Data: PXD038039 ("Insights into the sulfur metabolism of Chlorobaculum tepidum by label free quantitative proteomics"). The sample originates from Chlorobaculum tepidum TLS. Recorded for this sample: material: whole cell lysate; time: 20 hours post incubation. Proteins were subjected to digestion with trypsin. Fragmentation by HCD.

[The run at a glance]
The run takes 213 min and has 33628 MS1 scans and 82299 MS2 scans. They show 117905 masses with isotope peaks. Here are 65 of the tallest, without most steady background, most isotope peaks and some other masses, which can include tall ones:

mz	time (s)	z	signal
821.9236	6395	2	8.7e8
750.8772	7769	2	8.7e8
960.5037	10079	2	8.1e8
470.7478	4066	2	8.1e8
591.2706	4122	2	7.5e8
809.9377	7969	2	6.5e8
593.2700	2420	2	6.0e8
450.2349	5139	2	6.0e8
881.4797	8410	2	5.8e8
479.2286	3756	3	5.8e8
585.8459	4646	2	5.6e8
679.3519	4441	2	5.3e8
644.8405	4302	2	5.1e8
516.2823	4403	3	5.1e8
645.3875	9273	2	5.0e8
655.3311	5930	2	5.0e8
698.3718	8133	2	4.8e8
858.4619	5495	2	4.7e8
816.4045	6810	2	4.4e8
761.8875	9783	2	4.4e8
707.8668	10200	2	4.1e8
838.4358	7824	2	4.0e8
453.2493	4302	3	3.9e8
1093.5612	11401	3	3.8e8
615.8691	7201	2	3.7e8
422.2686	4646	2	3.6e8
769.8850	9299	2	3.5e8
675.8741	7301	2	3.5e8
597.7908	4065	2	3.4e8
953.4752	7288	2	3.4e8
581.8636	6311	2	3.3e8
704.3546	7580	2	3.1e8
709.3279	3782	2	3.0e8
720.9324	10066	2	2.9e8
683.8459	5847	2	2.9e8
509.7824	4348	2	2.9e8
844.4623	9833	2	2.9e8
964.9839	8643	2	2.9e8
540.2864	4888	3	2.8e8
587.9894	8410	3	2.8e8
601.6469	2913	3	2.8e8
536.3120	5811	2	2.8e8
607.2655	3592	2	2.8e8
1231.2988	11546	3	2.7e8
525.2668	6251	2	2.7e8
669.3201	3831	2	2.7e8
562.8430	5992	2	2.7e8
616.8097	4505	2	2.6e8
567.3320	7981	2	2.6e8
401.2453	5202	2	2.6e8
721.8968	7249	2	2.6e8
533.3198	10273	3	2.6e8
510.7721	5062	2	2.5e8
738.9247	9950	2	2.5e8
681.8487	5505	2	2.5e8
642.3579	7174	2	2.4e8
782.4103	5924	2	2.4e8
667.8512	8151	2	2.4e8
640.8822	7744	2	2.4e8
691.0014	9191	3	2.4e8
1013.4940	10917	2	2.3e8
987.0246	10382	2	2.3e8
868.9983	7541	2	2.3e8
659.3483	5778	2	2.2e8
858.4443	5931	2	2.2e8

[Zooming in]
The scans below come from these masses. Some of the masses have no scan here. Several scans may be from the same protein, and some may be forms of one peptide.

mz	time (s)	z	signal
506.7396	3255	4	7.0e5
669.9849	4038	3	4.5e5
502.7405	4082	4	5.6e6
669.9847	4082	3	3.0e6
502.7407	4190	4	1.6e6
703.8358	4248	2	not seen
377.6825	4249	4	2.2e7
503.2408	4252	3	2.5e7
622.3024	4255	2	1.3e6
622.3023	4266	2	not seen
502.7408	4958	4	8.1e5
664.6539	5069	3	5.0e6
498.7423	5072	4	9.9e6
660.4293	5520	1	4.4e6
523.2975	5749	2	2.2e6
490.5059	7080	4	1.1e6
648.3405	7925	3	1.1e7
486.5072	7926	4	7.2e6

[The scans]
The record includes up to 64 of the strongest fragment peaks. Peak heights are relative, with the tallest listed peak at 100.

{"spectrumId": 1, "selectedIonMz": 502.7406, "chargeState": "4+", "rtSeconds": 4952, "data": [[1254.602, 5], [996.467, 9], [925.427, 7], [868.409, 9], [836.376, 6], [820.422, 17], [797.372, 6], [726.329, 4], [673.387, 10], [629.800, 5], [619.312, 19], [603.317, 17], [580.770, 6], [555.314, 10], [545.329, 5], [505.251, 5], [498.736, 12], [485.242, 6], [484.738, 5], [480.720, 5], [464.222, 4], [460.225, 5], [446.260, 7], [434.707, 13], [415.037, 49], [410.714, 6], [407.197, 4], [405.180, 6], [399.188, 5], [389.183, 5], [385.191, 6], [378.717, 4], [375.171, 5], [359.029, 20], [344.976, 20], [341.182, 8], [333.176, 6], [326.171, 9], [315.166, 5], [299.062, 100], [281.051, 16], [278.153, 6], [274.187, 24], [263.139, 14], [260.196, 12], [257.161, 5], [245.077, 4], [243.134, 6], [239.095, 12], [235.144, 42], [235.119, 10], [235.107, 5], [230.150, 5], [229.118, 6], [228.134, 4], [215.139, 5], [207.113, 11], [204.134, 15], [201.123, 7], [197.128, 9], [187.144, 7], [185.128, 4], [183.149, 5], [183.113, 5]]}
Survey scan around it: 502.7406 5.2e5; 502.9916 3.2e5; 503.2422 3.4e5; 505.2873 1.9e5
Rank 1: VYAGPEHPHAAQM[Oxidation]PVEMK
Estimated confidence: high
Protein: Large ribosomal subunit protein uL13 (rplM, Q8KBK4)
Interpreted peaks: a(2) 235.144 | b(2) 263.139 | y(2) 278.153 | y(3)-H2O 389.183 | y(3) 407.197 | y(5) 603.317 | b(12)++ 629.800 | y(11) 1254.602

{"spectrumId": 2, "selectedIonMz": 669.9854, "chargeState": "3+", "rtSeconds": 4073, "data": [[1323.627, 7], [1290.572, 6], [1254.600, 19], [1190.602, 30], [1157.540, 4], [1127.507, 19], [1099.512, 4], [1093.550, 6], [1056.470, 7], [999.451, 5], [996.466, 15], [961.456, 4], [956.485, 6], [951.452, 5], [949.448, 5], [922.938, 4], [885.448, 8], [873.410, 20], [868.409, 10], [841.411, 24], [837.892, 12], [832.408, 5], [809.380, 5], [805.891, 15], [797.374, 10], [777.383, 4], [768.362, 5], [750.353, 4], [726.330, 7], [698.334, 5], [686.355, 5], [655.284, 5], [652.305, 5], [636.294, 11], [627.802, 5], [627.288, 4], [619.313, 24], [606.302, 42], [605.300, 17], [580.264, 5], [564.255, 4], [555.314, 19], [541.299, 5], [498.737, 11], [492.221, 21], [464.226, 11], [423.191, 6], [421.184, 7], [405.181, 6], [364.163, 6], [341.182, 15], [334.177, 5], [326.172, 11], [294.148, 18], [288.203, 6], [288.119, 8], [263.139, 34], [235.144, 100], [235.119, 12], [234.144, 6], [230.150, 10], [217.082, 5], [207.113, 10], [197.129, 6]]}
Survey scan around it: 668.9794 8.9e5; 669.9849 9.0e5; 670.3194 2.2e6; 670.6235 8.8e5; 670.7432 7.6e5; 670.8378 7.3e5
Rank 1: VYAGPEHPHAAQMPVEM[Oxidation]K
Estimated confidence: very high
Protein: Large ribosomal subunit protein uL13 (rplM, Q8KBK4)
Interpreted peaks: y(2)-CH4SO 230.150 | a(2) 235.144 | b(2) 263.139 | y(2) 294.148 | int. PVE 326.172 | b(3) 334.177 | int. PEH 364.163 | y(3)-H2O 405.181 | int. GPEH 421.184 | y(3) 423.191 | y(5)-CH4SO 555.314 | y(5) 619.313 | y(11)++ 627.802 | int. PHAAQM 636.294 | y(6)-CH4SO 686.355 | y(6) 750.353 | y(14)-CH4SO++ 777.383 | y(15)-CH4SO++ 805.891 | y(14)++ 809.380 | y(15)++ 837.892 | y(16)-CH4SO++ 841.411 | y(16)++ 873.410 | y(8)-CH4SO 885.448 | y(8) 949.448 | y(9)-CH4SO 956.485 | y(10)-CH4SO 1093.550 | y(10) 1157.540 | y(11)-CH4SO 1190.602 | y(11) 1254.600

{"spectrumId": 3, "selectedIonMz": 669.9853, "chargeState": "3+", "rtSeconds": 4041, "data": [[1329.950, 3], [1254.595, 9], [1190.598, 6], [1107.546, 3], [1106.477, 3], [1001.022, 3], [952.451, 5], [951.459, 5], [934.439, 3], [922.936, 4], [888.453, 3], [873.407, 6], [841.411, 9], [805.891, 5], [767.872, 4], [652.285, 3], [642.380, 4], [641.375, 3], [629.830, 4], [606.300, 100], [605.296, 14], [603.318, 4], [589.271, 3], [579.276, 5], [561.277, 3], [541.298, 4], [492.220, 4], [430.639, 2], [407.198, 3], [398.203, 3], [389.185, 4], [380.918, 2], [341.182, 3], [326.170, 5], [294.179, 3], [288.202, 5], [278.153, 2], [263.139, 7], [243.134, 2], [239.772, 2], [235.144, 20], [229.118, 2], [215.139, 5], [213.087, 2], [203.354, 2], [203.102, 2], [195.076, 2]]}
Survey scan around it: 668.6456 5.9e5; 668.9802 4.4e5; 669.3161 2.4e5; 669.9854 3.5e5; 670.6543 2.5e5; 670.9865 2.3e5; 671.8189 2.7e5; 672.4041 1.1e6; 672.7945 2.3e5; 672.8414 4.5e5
Same precursor as scan 2. A modification may sit on another residue here, which would move the fragments between the two sites. Recurring here: scan 2's b(2), y(11) and y(16)++.
Rank 1: VYAGPEHPHAAQM[Oxidation]PVEMK
Estimated confidence: high
Protein: Large ribosomal subunit protein uL13 (rplM, Q8KBK4)
Interpreted peaks: a(2) 235.144 | b(2) 263.139 | y(2) 278.153 | int. PVE 326.170 | y(3)-H2O 389.185 | y(3) 407.198 | y(10)++ 579.276 | y(5) 603.318 | int. PHAAQM[Oxidation] 652.285 | y(16)-CH4SO++ 841.411 | y(16)++ 873.407 | y(11)-CH4SO 1190.598 | y(11) 1254.595

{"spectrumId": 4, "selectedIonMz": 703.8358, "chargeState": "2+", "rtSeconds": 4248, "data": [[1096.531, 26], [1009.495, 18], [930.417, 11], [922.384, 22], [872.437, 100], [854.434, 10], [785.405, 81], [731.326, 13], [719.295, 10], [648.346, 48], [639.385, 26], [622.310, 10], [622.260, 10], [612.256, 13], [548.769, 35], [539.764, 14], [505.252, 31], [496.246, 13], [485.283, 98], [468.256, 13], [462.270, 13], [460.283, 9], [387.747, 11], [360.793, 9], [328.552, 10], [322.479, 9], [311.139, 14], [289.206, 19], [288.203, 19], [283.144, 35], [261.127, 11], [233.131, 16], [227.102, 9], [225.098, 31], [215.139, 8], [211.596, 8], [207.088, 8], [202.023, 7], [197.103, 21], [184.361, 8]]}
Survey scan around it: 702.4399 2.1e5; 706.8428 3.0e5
Rank 1: YFSHSHYPGGVR
Estimated confidence: very high
Protein: Large ribosomal subunit protein uL13 (rplM, Q8KBK4)
Interpreted peaks: int. SH-CO 197.103 | int. SH-H2O 207.088 | int. SH 225.098 | a(2) 283.144 | b(2) 311.139 | y(5)-NH3 468.256 | y(5) 485.283 | y(9)-H2O++ 496.246 | y(9)++ 505.252 | y(10)-H2O++ 539.764 | y(10)++ 548.769 | b(5) 622.260 | y(6) 648.346 | y(7) 785.405 | y(8)-H2O 854.434 | y(8) 872.437 | b(7) 922.384 | y(9) 1009.495 | y(10) 1096.531

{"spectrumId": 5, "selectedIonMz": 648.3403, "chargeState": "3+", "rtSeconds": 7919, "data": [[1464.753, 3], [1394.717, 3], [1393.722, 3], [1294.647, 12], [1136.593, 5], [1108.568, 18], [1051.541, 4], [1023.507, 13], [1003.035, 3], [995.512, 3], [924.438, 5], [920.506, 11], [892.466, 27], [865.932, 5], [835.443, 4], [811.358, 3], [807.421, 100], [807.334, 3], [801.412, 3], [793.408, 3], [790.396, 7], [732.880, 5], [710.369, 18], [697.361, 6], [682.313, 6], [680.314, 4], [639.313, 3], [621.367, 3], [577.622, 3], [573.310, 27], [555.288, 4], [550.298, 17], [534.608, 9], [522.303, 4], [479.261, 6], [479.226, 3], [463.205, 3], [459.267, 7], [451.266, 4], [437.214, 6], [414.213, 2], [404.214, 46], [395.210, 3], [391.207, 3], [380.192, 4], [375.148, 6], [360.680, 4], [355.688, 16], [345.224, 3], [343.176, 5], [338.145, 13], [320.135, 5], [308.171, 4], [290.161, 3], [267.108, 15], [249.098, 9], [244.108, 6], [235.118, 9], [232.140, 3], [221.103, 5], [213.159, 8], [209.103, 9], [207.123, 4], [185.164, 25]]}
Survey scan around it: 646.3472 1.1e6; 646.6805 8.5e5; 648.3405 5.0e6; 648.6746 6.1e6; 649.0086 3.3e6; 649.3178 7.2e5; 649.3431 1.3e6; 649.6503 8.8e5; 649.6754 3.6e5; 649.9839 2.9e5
Rank 1: VIEHAVWGMLPHNNLGR
Estimated confidence: very high
Protein: Large ribosomal subunit protein uL13 (rplM, Q8KBK4)
Interpreted peaks: a(2) 185.164 | int. PH-CO 207.123 | int. HA 209.103 | b(2) 213.159 | y(2) 232.140 | int. PH 235.118 | int. WG 244.108 | int. EH-H2O 249.098 | int. EH 267.108 | int. HAV 308.171 | int. EHA-H2O 320.135 | int. EHA 338.145 | int. VWG 343.176 | y(3) 345.224 | y(6)++ 355.688 | int. WGM 375.148 | int. IEH 380.192 | y(7)++ 404.214 | int. AVWG 414.213 | int. EHAV 437.214 | a(4) 451.266 | y(4) 459.267 | int. PHNN 463.205 | b(4) 479.261 | a(5) 522.303 | y(14)+++ 534.608 | b(5) 550.298 | y(5) 573.310 | y(15)+++ 577.622 | y(11)-NH3++ 639.313 | y(12)++ 697.361 | y(6) 710.369 | y(13)++ 732.880 | y(7)-NH3 790.396 | y(14)++ 801.412 | y(7) 807.421 | b(7) 835.443 | y(15)++ 865.932 | b(8) 892.466 | y(8) 920.506 | a(9) 995.512 | b(9) 1023.507 | y(9) 1051.541 | y(10) 1108.568 | b(10) 1136.593 | y(11) 1294.647 | y(12) 1393.722 | y(12) isotope 1394.717 | y(13) 1464.753

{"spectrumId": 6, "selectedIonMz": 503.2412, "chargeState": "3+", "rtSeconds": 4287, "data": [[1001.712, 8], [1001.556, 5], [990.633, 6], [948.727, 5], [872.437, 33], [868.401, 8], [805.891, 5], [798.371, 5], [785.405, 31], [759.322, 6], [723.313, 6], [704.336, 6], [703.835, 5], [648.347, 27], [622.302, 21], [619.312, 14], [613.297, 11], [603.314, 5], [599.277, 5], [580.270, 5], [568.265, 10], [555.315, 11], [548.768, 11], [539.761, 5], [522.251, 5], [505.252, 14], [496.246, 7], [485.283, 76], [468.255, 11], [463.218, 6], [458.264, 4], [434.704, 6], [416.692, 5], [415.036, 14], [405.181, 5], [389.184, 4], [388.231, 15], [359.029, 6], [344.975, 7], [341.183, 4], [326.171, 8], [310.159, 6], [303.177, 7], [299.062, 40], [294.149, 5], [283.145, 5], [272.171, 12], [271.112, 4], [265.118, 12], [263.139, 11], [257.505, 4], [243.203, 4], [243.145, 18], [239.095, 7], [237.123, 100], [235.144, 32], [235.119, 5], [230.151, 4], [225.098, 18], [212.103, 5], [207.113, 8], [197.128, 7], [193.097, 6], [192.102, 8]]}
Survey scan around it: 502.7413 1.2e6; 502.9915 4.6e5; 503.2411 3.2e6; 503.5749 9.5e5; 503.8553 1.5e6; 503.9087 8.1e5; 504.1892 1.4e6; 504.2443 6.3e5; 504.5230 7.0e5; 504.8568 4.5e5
Compared with scan 4, this peptide measures about 101.04 Da heavier. Shared peaks include that scan's y(5), y(6), y(7), y(8), y(9)++ and y(10)++. Moved by the same mass: scan 4's b(5) to 723.313 (b(6) here).
Rank 1: TYFSHSHYPGGVR
Estimated confidence: very high
Protein: Large ribosomal subunit protein uL13 (rplM, Q8KBK4)
Interpreted peaks: int. PGG 212.103 | int. SH 225.098 | a(2) 237.123 | y(5)++ 243.145 | b(2) 265.118 | y(4) 388.231 | y(5)-NH3 468.255 | y(5) 485.283 | y(9)-H2O++ 496.246 | y(9)++ 505.252 | y(10)-H2O++ 539.761 | y(10)++ 548.768 | y(11)-H2O++ 613.297 | y(11)++ 622.302 | y(6) 648.347 | y(12)++ 703.835 | y(12)++ isotope 704.336 | b(6) 723.313 | y(7) 785.405 | y(8) 872.437

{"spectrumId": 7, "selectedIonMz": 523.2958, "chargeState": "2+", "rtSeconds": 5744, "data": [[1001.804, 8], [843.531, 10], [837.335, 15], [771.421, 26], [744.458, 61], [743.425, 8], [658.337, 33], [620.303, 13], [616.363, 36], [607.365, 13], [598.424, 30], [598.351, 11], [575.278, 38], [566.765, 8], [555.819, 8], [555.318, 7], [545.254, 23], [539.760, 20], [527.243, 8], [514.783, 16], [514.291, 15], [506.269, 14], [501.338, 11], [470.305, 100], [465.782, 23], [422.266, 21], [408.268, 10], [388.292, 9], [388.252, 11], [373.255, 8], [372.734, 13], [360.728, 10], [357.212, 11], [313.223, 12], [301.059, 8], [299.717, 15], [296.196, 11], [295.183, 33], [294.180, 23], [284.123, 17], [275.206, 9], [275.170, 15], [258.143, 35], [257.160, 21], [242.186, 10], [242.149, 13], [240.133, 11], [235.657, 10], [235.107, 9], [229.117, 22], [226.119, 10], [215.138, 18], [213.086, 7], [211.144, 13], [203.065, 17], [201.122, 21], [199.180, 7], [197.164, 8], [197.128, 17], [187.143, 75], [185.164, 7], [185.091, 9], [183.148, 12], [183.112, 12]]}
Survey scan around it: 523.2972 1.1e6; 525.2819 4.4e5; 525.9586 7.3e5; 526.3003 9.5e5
Rank 1: DSVKDLLQK
Estimated confidence: very high
Protein: Large ribosomal subunit protein uL13 (rplM, Q8KBK4)
Interpreted peaks: b(2) 203.065 | y(2)-H2O 257.160 | y(2)-NH3 258.143 | y(2) 275.170 | b(3)-H2O 284.123 | int. KDL 357.212 | y(6)++ 372.734 | y(3) 388.252 | y(7)++ 422.266 | y(8)++ 465.782 | y(4) 501.338 | precursor-H2O++ 514.291 | precursor-NH3++ 514.783 | b(5)-H2O 527.243 | b(5) 545.254 | y(5)-H2O 598.351 | y(5) 616.363 | b(6) 658.337 | a(7) 743.425 | y(6) 744.458 | b(7) 771.421 | y(7) 843.531

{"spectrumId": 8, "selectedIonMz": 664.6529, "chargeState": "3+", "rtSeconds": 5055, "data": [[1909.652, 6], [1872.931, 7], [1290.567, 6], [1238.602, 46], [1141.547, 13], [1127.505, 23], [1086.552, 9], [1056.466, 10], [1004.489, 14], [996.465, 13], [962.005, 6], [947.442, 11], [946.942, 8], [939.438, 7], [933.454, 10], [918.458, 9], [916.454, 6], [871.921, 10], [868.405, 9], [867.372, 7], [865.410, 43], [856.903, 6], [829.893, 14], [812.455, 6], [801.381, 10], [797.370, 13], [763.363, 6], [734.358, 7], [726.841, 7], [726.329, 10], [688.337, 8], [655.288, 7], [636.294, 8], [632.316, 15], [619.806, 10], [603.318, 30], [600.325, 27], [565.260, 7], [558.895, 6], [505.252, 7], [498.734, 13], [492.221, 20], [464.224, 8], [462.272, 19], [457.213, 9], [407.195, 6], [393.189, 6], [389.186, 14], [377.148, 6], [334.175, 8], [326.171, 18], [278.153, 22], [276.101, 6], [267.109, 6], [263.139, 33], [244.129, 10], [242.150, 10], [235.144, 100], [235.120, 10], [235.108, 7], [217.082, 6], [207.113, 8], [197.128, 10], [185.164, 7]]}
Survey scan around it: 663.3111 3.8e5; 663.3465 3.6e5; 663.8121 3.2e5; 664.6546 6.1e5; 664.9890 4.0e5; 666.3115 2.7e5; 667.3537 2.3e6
Relative to scan 1, this peptide measures about 16.00 Da lighter. Recurring here: that scan's b(2), y(2), y(3) and y(5). Moved by the same mass: that scan's y(11) to 1238.602.
Rank 1: VYAGPEHPHAAQMPVEMK
Estimated confidence: very high
Protein: Large ribosomal subunit protein uL13 (rplM, Q8KBK4)
Interpreted peaks: int. PV 197.128 | int. YA-CO 207.113 | int. YA 235.108 | int. HP 235.120 | a(2) 235.144 | b(2) 263.139 | int. EH 267.109 | y(2) 278.153 | int. PVE 326.171 | b(3) 334.175 | y(3)-H2O 389.186 | y(3) 407.195 | int. MPVE 457.213 | int. PHAAQ 505.252 | y(5) 603.318 | y(11)++ 619.806 | int. PHAAQM 636.294 | y(12)++ 688.337 | y(6) 734.358 | y(14)++ 801.381 | y(15)++ 829.893 | y(16)-NH3++ 856.903 | y(16)++ 865.410 | y(8) 933.454 | y(17)++ 946.942 | y(17)++ isotope 947.442 | y(9) 1004.489 | y(10) 1141.547 | y(11) 1238.602

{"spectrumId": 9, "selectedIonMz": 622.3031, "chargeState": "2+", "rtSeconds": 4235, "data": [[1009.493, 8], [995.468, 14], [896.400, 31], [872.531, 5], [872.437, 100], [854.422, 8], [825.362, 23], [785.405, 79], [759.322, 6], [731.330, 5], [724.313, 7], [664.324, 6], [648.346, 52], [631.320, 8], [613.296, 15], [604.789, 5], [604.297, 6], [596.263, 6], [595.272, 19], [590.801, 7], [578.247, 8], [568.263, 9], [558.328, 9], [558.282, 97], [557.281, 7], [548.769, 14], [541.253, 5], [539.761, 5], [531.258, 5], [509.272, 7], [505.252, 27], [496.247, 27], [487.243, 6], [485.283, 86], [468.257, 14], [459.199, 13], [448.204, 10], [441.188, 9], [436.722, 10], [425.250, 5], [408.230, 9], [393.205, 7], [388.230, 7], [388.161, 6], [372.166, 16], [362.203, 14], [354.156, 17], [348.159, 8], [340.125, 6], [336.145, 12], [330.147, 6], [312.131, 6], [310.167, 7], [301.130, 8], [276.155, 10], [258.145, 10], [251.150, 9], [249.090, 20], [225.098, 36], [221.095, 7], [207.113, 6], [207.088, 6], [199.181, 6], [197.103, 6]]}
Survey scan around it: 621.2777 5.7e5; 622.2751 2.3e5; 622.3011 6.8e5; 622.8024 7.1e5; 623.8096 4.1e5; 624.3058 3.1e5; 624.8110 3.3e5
Relative to scan 4, the neutral mass is about 163.07 Da lighter. Shared peaks include scan 4's y(5), y(6), y(7), y(8), y(9), y(9)++ and y(10)++. Shifted by that mass: that scan's b(5) to 459.199 (b(4) here), b(7) to 759.322 (b(6) here).
Rank 1: FSHSHYPGGVR
Estimated confidence: very high
Protein: Large ribosomal subunit protein uL13 (rplM, Q8KBK4)
Interpreted peaks: int. SH-CO 197.103 | int. SH-H2O 207.088 | a(2) 207.113 | int. SH 225.098 | int. HY 301.130 | int. SHS 312.131 | b(3)-H2O 354.156 | b(3) 372.166 | int. SHY 388.161 | y(4) 388.230 | y(7)++ 393.205 | y(8)++ 436.722 | b(4)-H2O 441.188 | b(4) 459.199 | y(5)-NH3 468.257 | y(5) 485.283 | y(9)-H2O++ 496.247 | y(9)++ 505.252 | y(10)-H2O++ 539.761 | y(10)++ 548.769 | a(5) 568.263 | b(5)-H2O 578.247 | b(5) 596.263 | precursor-H2O++ 613.296 | y(6)-NH3 631.320 | y(6) 648.346 | a(6) 731.330 | b(6) 759.322 | y(7) 785.405 | y(8)-H2O 854.422 | y(8) 872.437 | y(9) 1009.493

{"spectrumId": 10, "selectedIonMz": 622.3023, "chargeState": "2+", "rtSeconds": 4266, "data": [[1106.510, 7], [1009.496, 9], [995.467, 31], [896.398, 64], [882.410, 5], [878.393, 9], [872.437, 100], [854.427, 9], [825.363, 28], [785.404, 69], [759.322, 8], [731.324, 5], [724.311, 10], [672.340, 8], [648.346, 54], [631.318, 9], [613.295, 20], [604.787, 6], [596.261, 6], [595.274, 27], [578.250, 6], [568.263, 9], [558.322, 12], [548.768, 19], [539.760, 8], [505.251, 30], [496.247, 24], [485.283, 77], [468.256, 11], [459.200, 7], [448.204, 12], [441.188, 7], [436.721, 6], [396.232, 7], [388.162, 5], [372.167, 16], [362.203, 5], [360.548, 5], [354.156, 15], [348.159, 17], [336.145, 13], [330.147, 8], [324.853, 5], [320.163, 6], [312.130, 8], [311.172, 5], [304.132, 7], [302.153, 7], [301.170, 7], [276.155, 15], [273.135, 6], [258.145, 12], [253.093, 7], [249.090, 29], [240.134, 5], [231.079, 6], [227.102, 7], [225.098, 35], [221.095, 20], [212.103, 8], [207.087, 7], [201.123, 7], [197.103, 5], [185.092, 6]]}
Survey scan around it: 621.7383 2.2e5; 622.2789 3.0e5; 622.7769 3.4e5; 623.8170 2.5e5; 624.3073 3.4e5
Same precursor as scan 9. Shared peaks include scan 9's y(5), y(6), y(7), y(8), y(8)++, y(9), y(9)++ and y(10)++.
Rank 1: FSHSHYPGGVR
Estimated confidence: very high
Protein: Large ribosomal subunit protein uL13 (rplM, Q8KBK4)
Interpreted peaks: int. SH-CO 197.103 | int. SH-H2O 207.087 | int. PGG 212.103 | int. SH 225.098 | int. PGGV 311.172 | int. SHS 312.130 | b(3)-H2O 354.156 | b(3) 372.167 | int. SHY 388.162 | y(8)++ 436.721 | b(4)-H2O 441.188 | b(4) 459.200 | y(5)-NH3 468.256 | y(5) 485.283 | y(9)-H2O++ 496.247 | y(9)++ 505.251 | y(10)-H2O++ 539.760 | y(10)++ 548.768 | a(5) 568.263 | b(5)-H2O 578.250 | b(5) 596.261 | precursor-H2O++ 613.295 | y(6)-NH3 631.318 | y(6) 648.346 | a(6) 731.324 | b(6) 759.322 | y(7) 785.404 | y(8)-H2O 854.427 | y(8) 872.437 | y(9) 1009.496

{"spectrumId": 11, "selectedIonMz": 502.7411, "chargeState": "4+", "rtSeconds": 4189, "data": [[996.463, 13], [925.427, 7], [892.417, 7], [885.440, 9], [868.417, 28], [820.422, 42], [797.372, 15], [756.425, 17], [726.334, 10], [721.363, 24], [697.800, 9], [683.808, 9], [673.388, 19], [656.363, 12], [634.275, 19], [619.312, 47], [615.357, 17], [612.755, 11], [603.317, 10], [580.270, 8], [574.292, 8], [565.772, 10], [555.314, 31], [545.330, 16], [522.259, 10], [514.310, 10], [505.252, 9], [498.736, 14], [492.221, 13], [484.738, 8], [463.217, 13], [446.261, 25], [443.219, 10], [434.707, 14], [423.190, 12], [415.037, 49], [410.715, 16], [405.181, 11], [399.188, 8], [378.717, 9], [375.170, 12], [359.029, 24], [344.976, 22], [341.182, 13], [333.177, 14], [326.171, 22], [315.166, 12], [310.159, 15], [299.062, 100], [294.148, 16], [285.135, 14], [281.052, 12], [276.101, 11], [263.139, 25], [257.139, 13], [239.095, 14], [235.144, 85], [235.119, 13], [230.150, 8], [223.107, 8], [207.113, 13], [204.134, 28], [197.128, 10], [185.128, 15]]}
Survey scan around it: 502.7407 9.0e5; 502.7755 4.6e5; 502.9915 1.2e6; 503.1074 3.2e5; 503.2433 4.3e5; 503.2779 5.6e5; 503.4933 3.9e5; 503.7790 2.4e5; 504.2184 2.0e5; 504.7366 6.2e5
Same neutral mass as scan 2, at another charge, but 2 min later. Shared peaks include scan 2's b(2), y(2), y(3) and y(5).
Rank 1: VYAGPEHPHAAQMPVEM[Oxidation]K
Estimated confidence: high
Protein: Large ribosomal subunit protein uL13 (rplM, Q8KBK4)
Interpreted peaks: y(2)-CH4SO 230.150 | a(2) 235.144 | b(2) 263.139 | y(2) 294.148 | y(5)++ 310.159 | y(3)-H2O 405.181 | y(3) 423.190 | y(4) 522.259 | y(5)-CH4SO 555.314 | b(11)++ 565.772 | y(5) 619.312
Likely co-fragmented peptide: ALM[Oxidation]QVIEGK [z=2] - b(2) 185.128 | y(2) 204.134 | y(3) 333.177 | y(4) 446.261 | y(5) 545.330 | y(6) 673.388 | y(7) 820.422

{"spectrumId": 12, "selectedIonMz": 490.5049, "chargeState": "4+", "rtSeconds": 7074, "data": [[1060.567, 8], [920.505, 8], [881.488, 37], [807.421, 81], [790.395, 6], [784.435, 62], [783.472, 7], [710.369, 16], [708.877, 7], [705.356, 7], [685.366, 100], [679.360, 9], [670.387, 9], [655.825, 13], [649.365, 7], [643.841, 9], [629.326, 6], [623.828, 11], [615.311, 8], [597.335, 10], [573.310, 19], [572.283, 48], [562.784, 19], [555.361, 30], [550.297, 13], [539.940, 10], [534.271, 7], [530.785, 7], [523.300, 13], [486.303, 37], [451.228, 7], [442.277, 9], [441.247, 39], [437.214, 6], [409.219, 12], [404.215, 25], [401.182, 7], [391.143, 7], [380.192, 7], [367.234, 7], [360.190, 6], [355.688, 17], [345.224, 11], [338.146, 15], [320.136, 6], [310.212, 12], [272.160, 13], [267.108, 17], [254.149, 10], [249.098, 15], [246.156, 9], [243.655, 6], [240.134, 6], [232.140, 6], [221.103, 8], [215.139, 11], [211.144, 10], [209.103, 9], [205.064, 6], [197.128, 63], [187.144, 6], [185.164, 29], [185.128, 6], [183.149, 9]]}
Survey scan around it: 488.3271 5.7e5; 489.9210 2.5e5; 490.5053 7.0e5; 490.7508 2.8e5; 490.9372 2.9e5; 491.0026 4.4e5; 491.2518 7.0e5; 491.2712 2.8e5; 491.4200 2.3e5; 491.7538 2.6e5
Against scan 5, the neutral mass is about 15.99 Da heavier. Recurring here: scan 5's y(2), y(3), y(5), y(6), y(6)++, y(7), y(7)++ and y(8). Moved by the same mass, divided by the ion's charge: that scan's y(12)++ to 705.356, y(14)+++ to 539.940.
Rank 1: VIEHAVWGM[Oxidation]LPHNNLGR
Estimated confidence: very high
Protein: Large ribosomal subunit protein uL13 (rplM, Q8KBK4)
Interpreted peaks: a(2) 185.164 | y(2) 232.140 | b(4)++ 240.134 | int. EHA-H2O 320.136 | int. EHA 338.146 | y(3) 345.224 | y(6)++ 355.688 | int. IEH 380.192 | int. WGM[Oxidation] 391.143 | y(7)++ 404.215 | b(7)-H2O++ 409.219 | int. EHAV 437.214 | int. IEHA 451.228 | y(10)-CH4SO++ 530.785 | y(9)++ 534.271 | y(14)+++ 539.940 | b(5) 550.297 | y(10)++ 562.784 | y(5) 573.310 | y(11)-CH4SO++ 623.828 | b(6) 649.365 | y(11)++ 655.825 | y(12)++ 705.356 | y(6) 710.369 | y(7)-NH3 790.395 | y(7) 807.421 | y(8) 920.505 | y(10)-CH4SO 1060.567

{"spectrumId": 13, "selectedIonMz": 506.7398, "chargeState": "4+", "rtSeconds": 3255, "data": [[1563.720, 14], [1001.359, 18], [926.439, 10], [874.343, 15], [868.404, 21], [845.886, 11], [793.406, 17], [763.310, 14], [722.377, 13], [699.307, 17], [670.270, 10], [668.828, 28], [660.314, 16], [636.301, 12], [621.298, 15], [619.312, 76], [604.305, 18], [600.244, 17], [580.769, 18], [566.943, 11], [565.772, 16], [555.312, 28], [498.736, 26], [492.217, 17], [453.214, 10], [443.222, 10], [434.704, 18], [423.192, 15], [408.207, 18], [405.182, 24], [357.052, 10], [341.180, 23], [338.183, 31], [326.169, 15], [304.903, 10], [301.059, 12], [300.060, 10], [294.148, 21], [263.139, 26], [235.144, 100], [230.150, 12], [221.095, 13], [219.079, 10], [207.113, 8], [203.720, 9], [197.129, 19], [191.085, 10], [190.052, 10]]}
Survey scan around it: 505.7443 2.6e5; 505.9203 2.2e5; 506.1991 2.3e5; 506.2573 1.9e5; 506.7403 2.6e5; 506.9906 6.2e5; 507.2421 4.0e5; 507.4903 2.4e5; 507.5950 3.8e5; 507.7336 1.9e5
Relative to scan 11, the neutral mass is about 15.99 Da heavier. Recurring here: that scan's b(2), b(11)++, y(2), y(3) and y(5).
Rank 1: VYAGPEHPHAAQM[Oxidation]PVEM[Oxidation]K
Estimated confidence: high
Protein: Large ribosomal subunit protein uL13 (rplM, Q8KBK4)
Interpreted peaks: y(2)-CH4SO 230.150 | a(2) 235.144 | b(2) 263.139 | y(2) 294.148 | int. PVE 326.169 | y(3)-H2O 405.182 | y(3) 423.192 | y(5)-CH4SO 555.312 | b(11)++ 565.772 | y(5) 619.312 | y(15)++ 845.886

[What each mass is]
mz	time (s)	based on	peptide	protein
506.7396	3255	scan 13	VYAGPEHPHAAQM[Oxidation]PVEM[Oxidation]K	rplM
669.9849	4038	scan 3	VYAGPEHPHAAQM[Oxidation]PVEMK	rplM
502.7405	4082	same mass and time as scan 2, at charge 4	VYAGPEHPHAAQMPVEM[Oxidation]K	rplM
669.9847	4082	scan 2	VYAGPEHPHAAQMPVEM[Oxidation]K	rplM
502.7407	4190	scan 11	VYAGPEHPHAAQMPVEM[Oxidation]K	rplM
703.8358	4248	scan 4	YFSHSHYPGGVR	rplM
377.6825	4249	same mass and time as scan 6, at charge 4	TYFSHSHYPGGVR	rplM
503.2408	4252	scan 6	TYFSHSHYPGGVR	rplM
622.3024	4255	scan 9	FSHSHYPGGVR	rplM
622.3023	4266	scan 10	FSHSHYPGGVR	rplM
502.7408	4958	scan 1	VYAGPEHPHAAQM[Oxidation]PVEMK	rplM
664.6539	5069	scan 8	VYAGPEHPHAAQMPVEMK	rplM
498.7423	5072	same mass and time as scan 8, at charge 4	VYAGPEHPHAAQMPVEMK	rplM
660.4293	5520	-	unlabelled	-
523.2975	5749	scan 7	DSVKDLLQK	rplM
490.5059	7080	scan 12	VIEHAVWGM[Oxidation]LPHNNLGR	rplM
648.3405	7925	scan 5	VIEHAVWGMLPHNNLGR	rplM
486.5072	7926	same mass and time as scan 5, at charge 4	VIEHAVWGMLPHNNLGR	rplM

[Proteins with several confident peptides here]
- Scans 1, 2, 3, 4, 5, 6, 7, 8, 9, 10, 11, 12 and 13: 6 peptides of Large ribosomal subunit protein uL13 (rplM, Q8KBK4). These scans cover residues 79-91, 93-101, 106-122 and 130-147 of its 150 residues.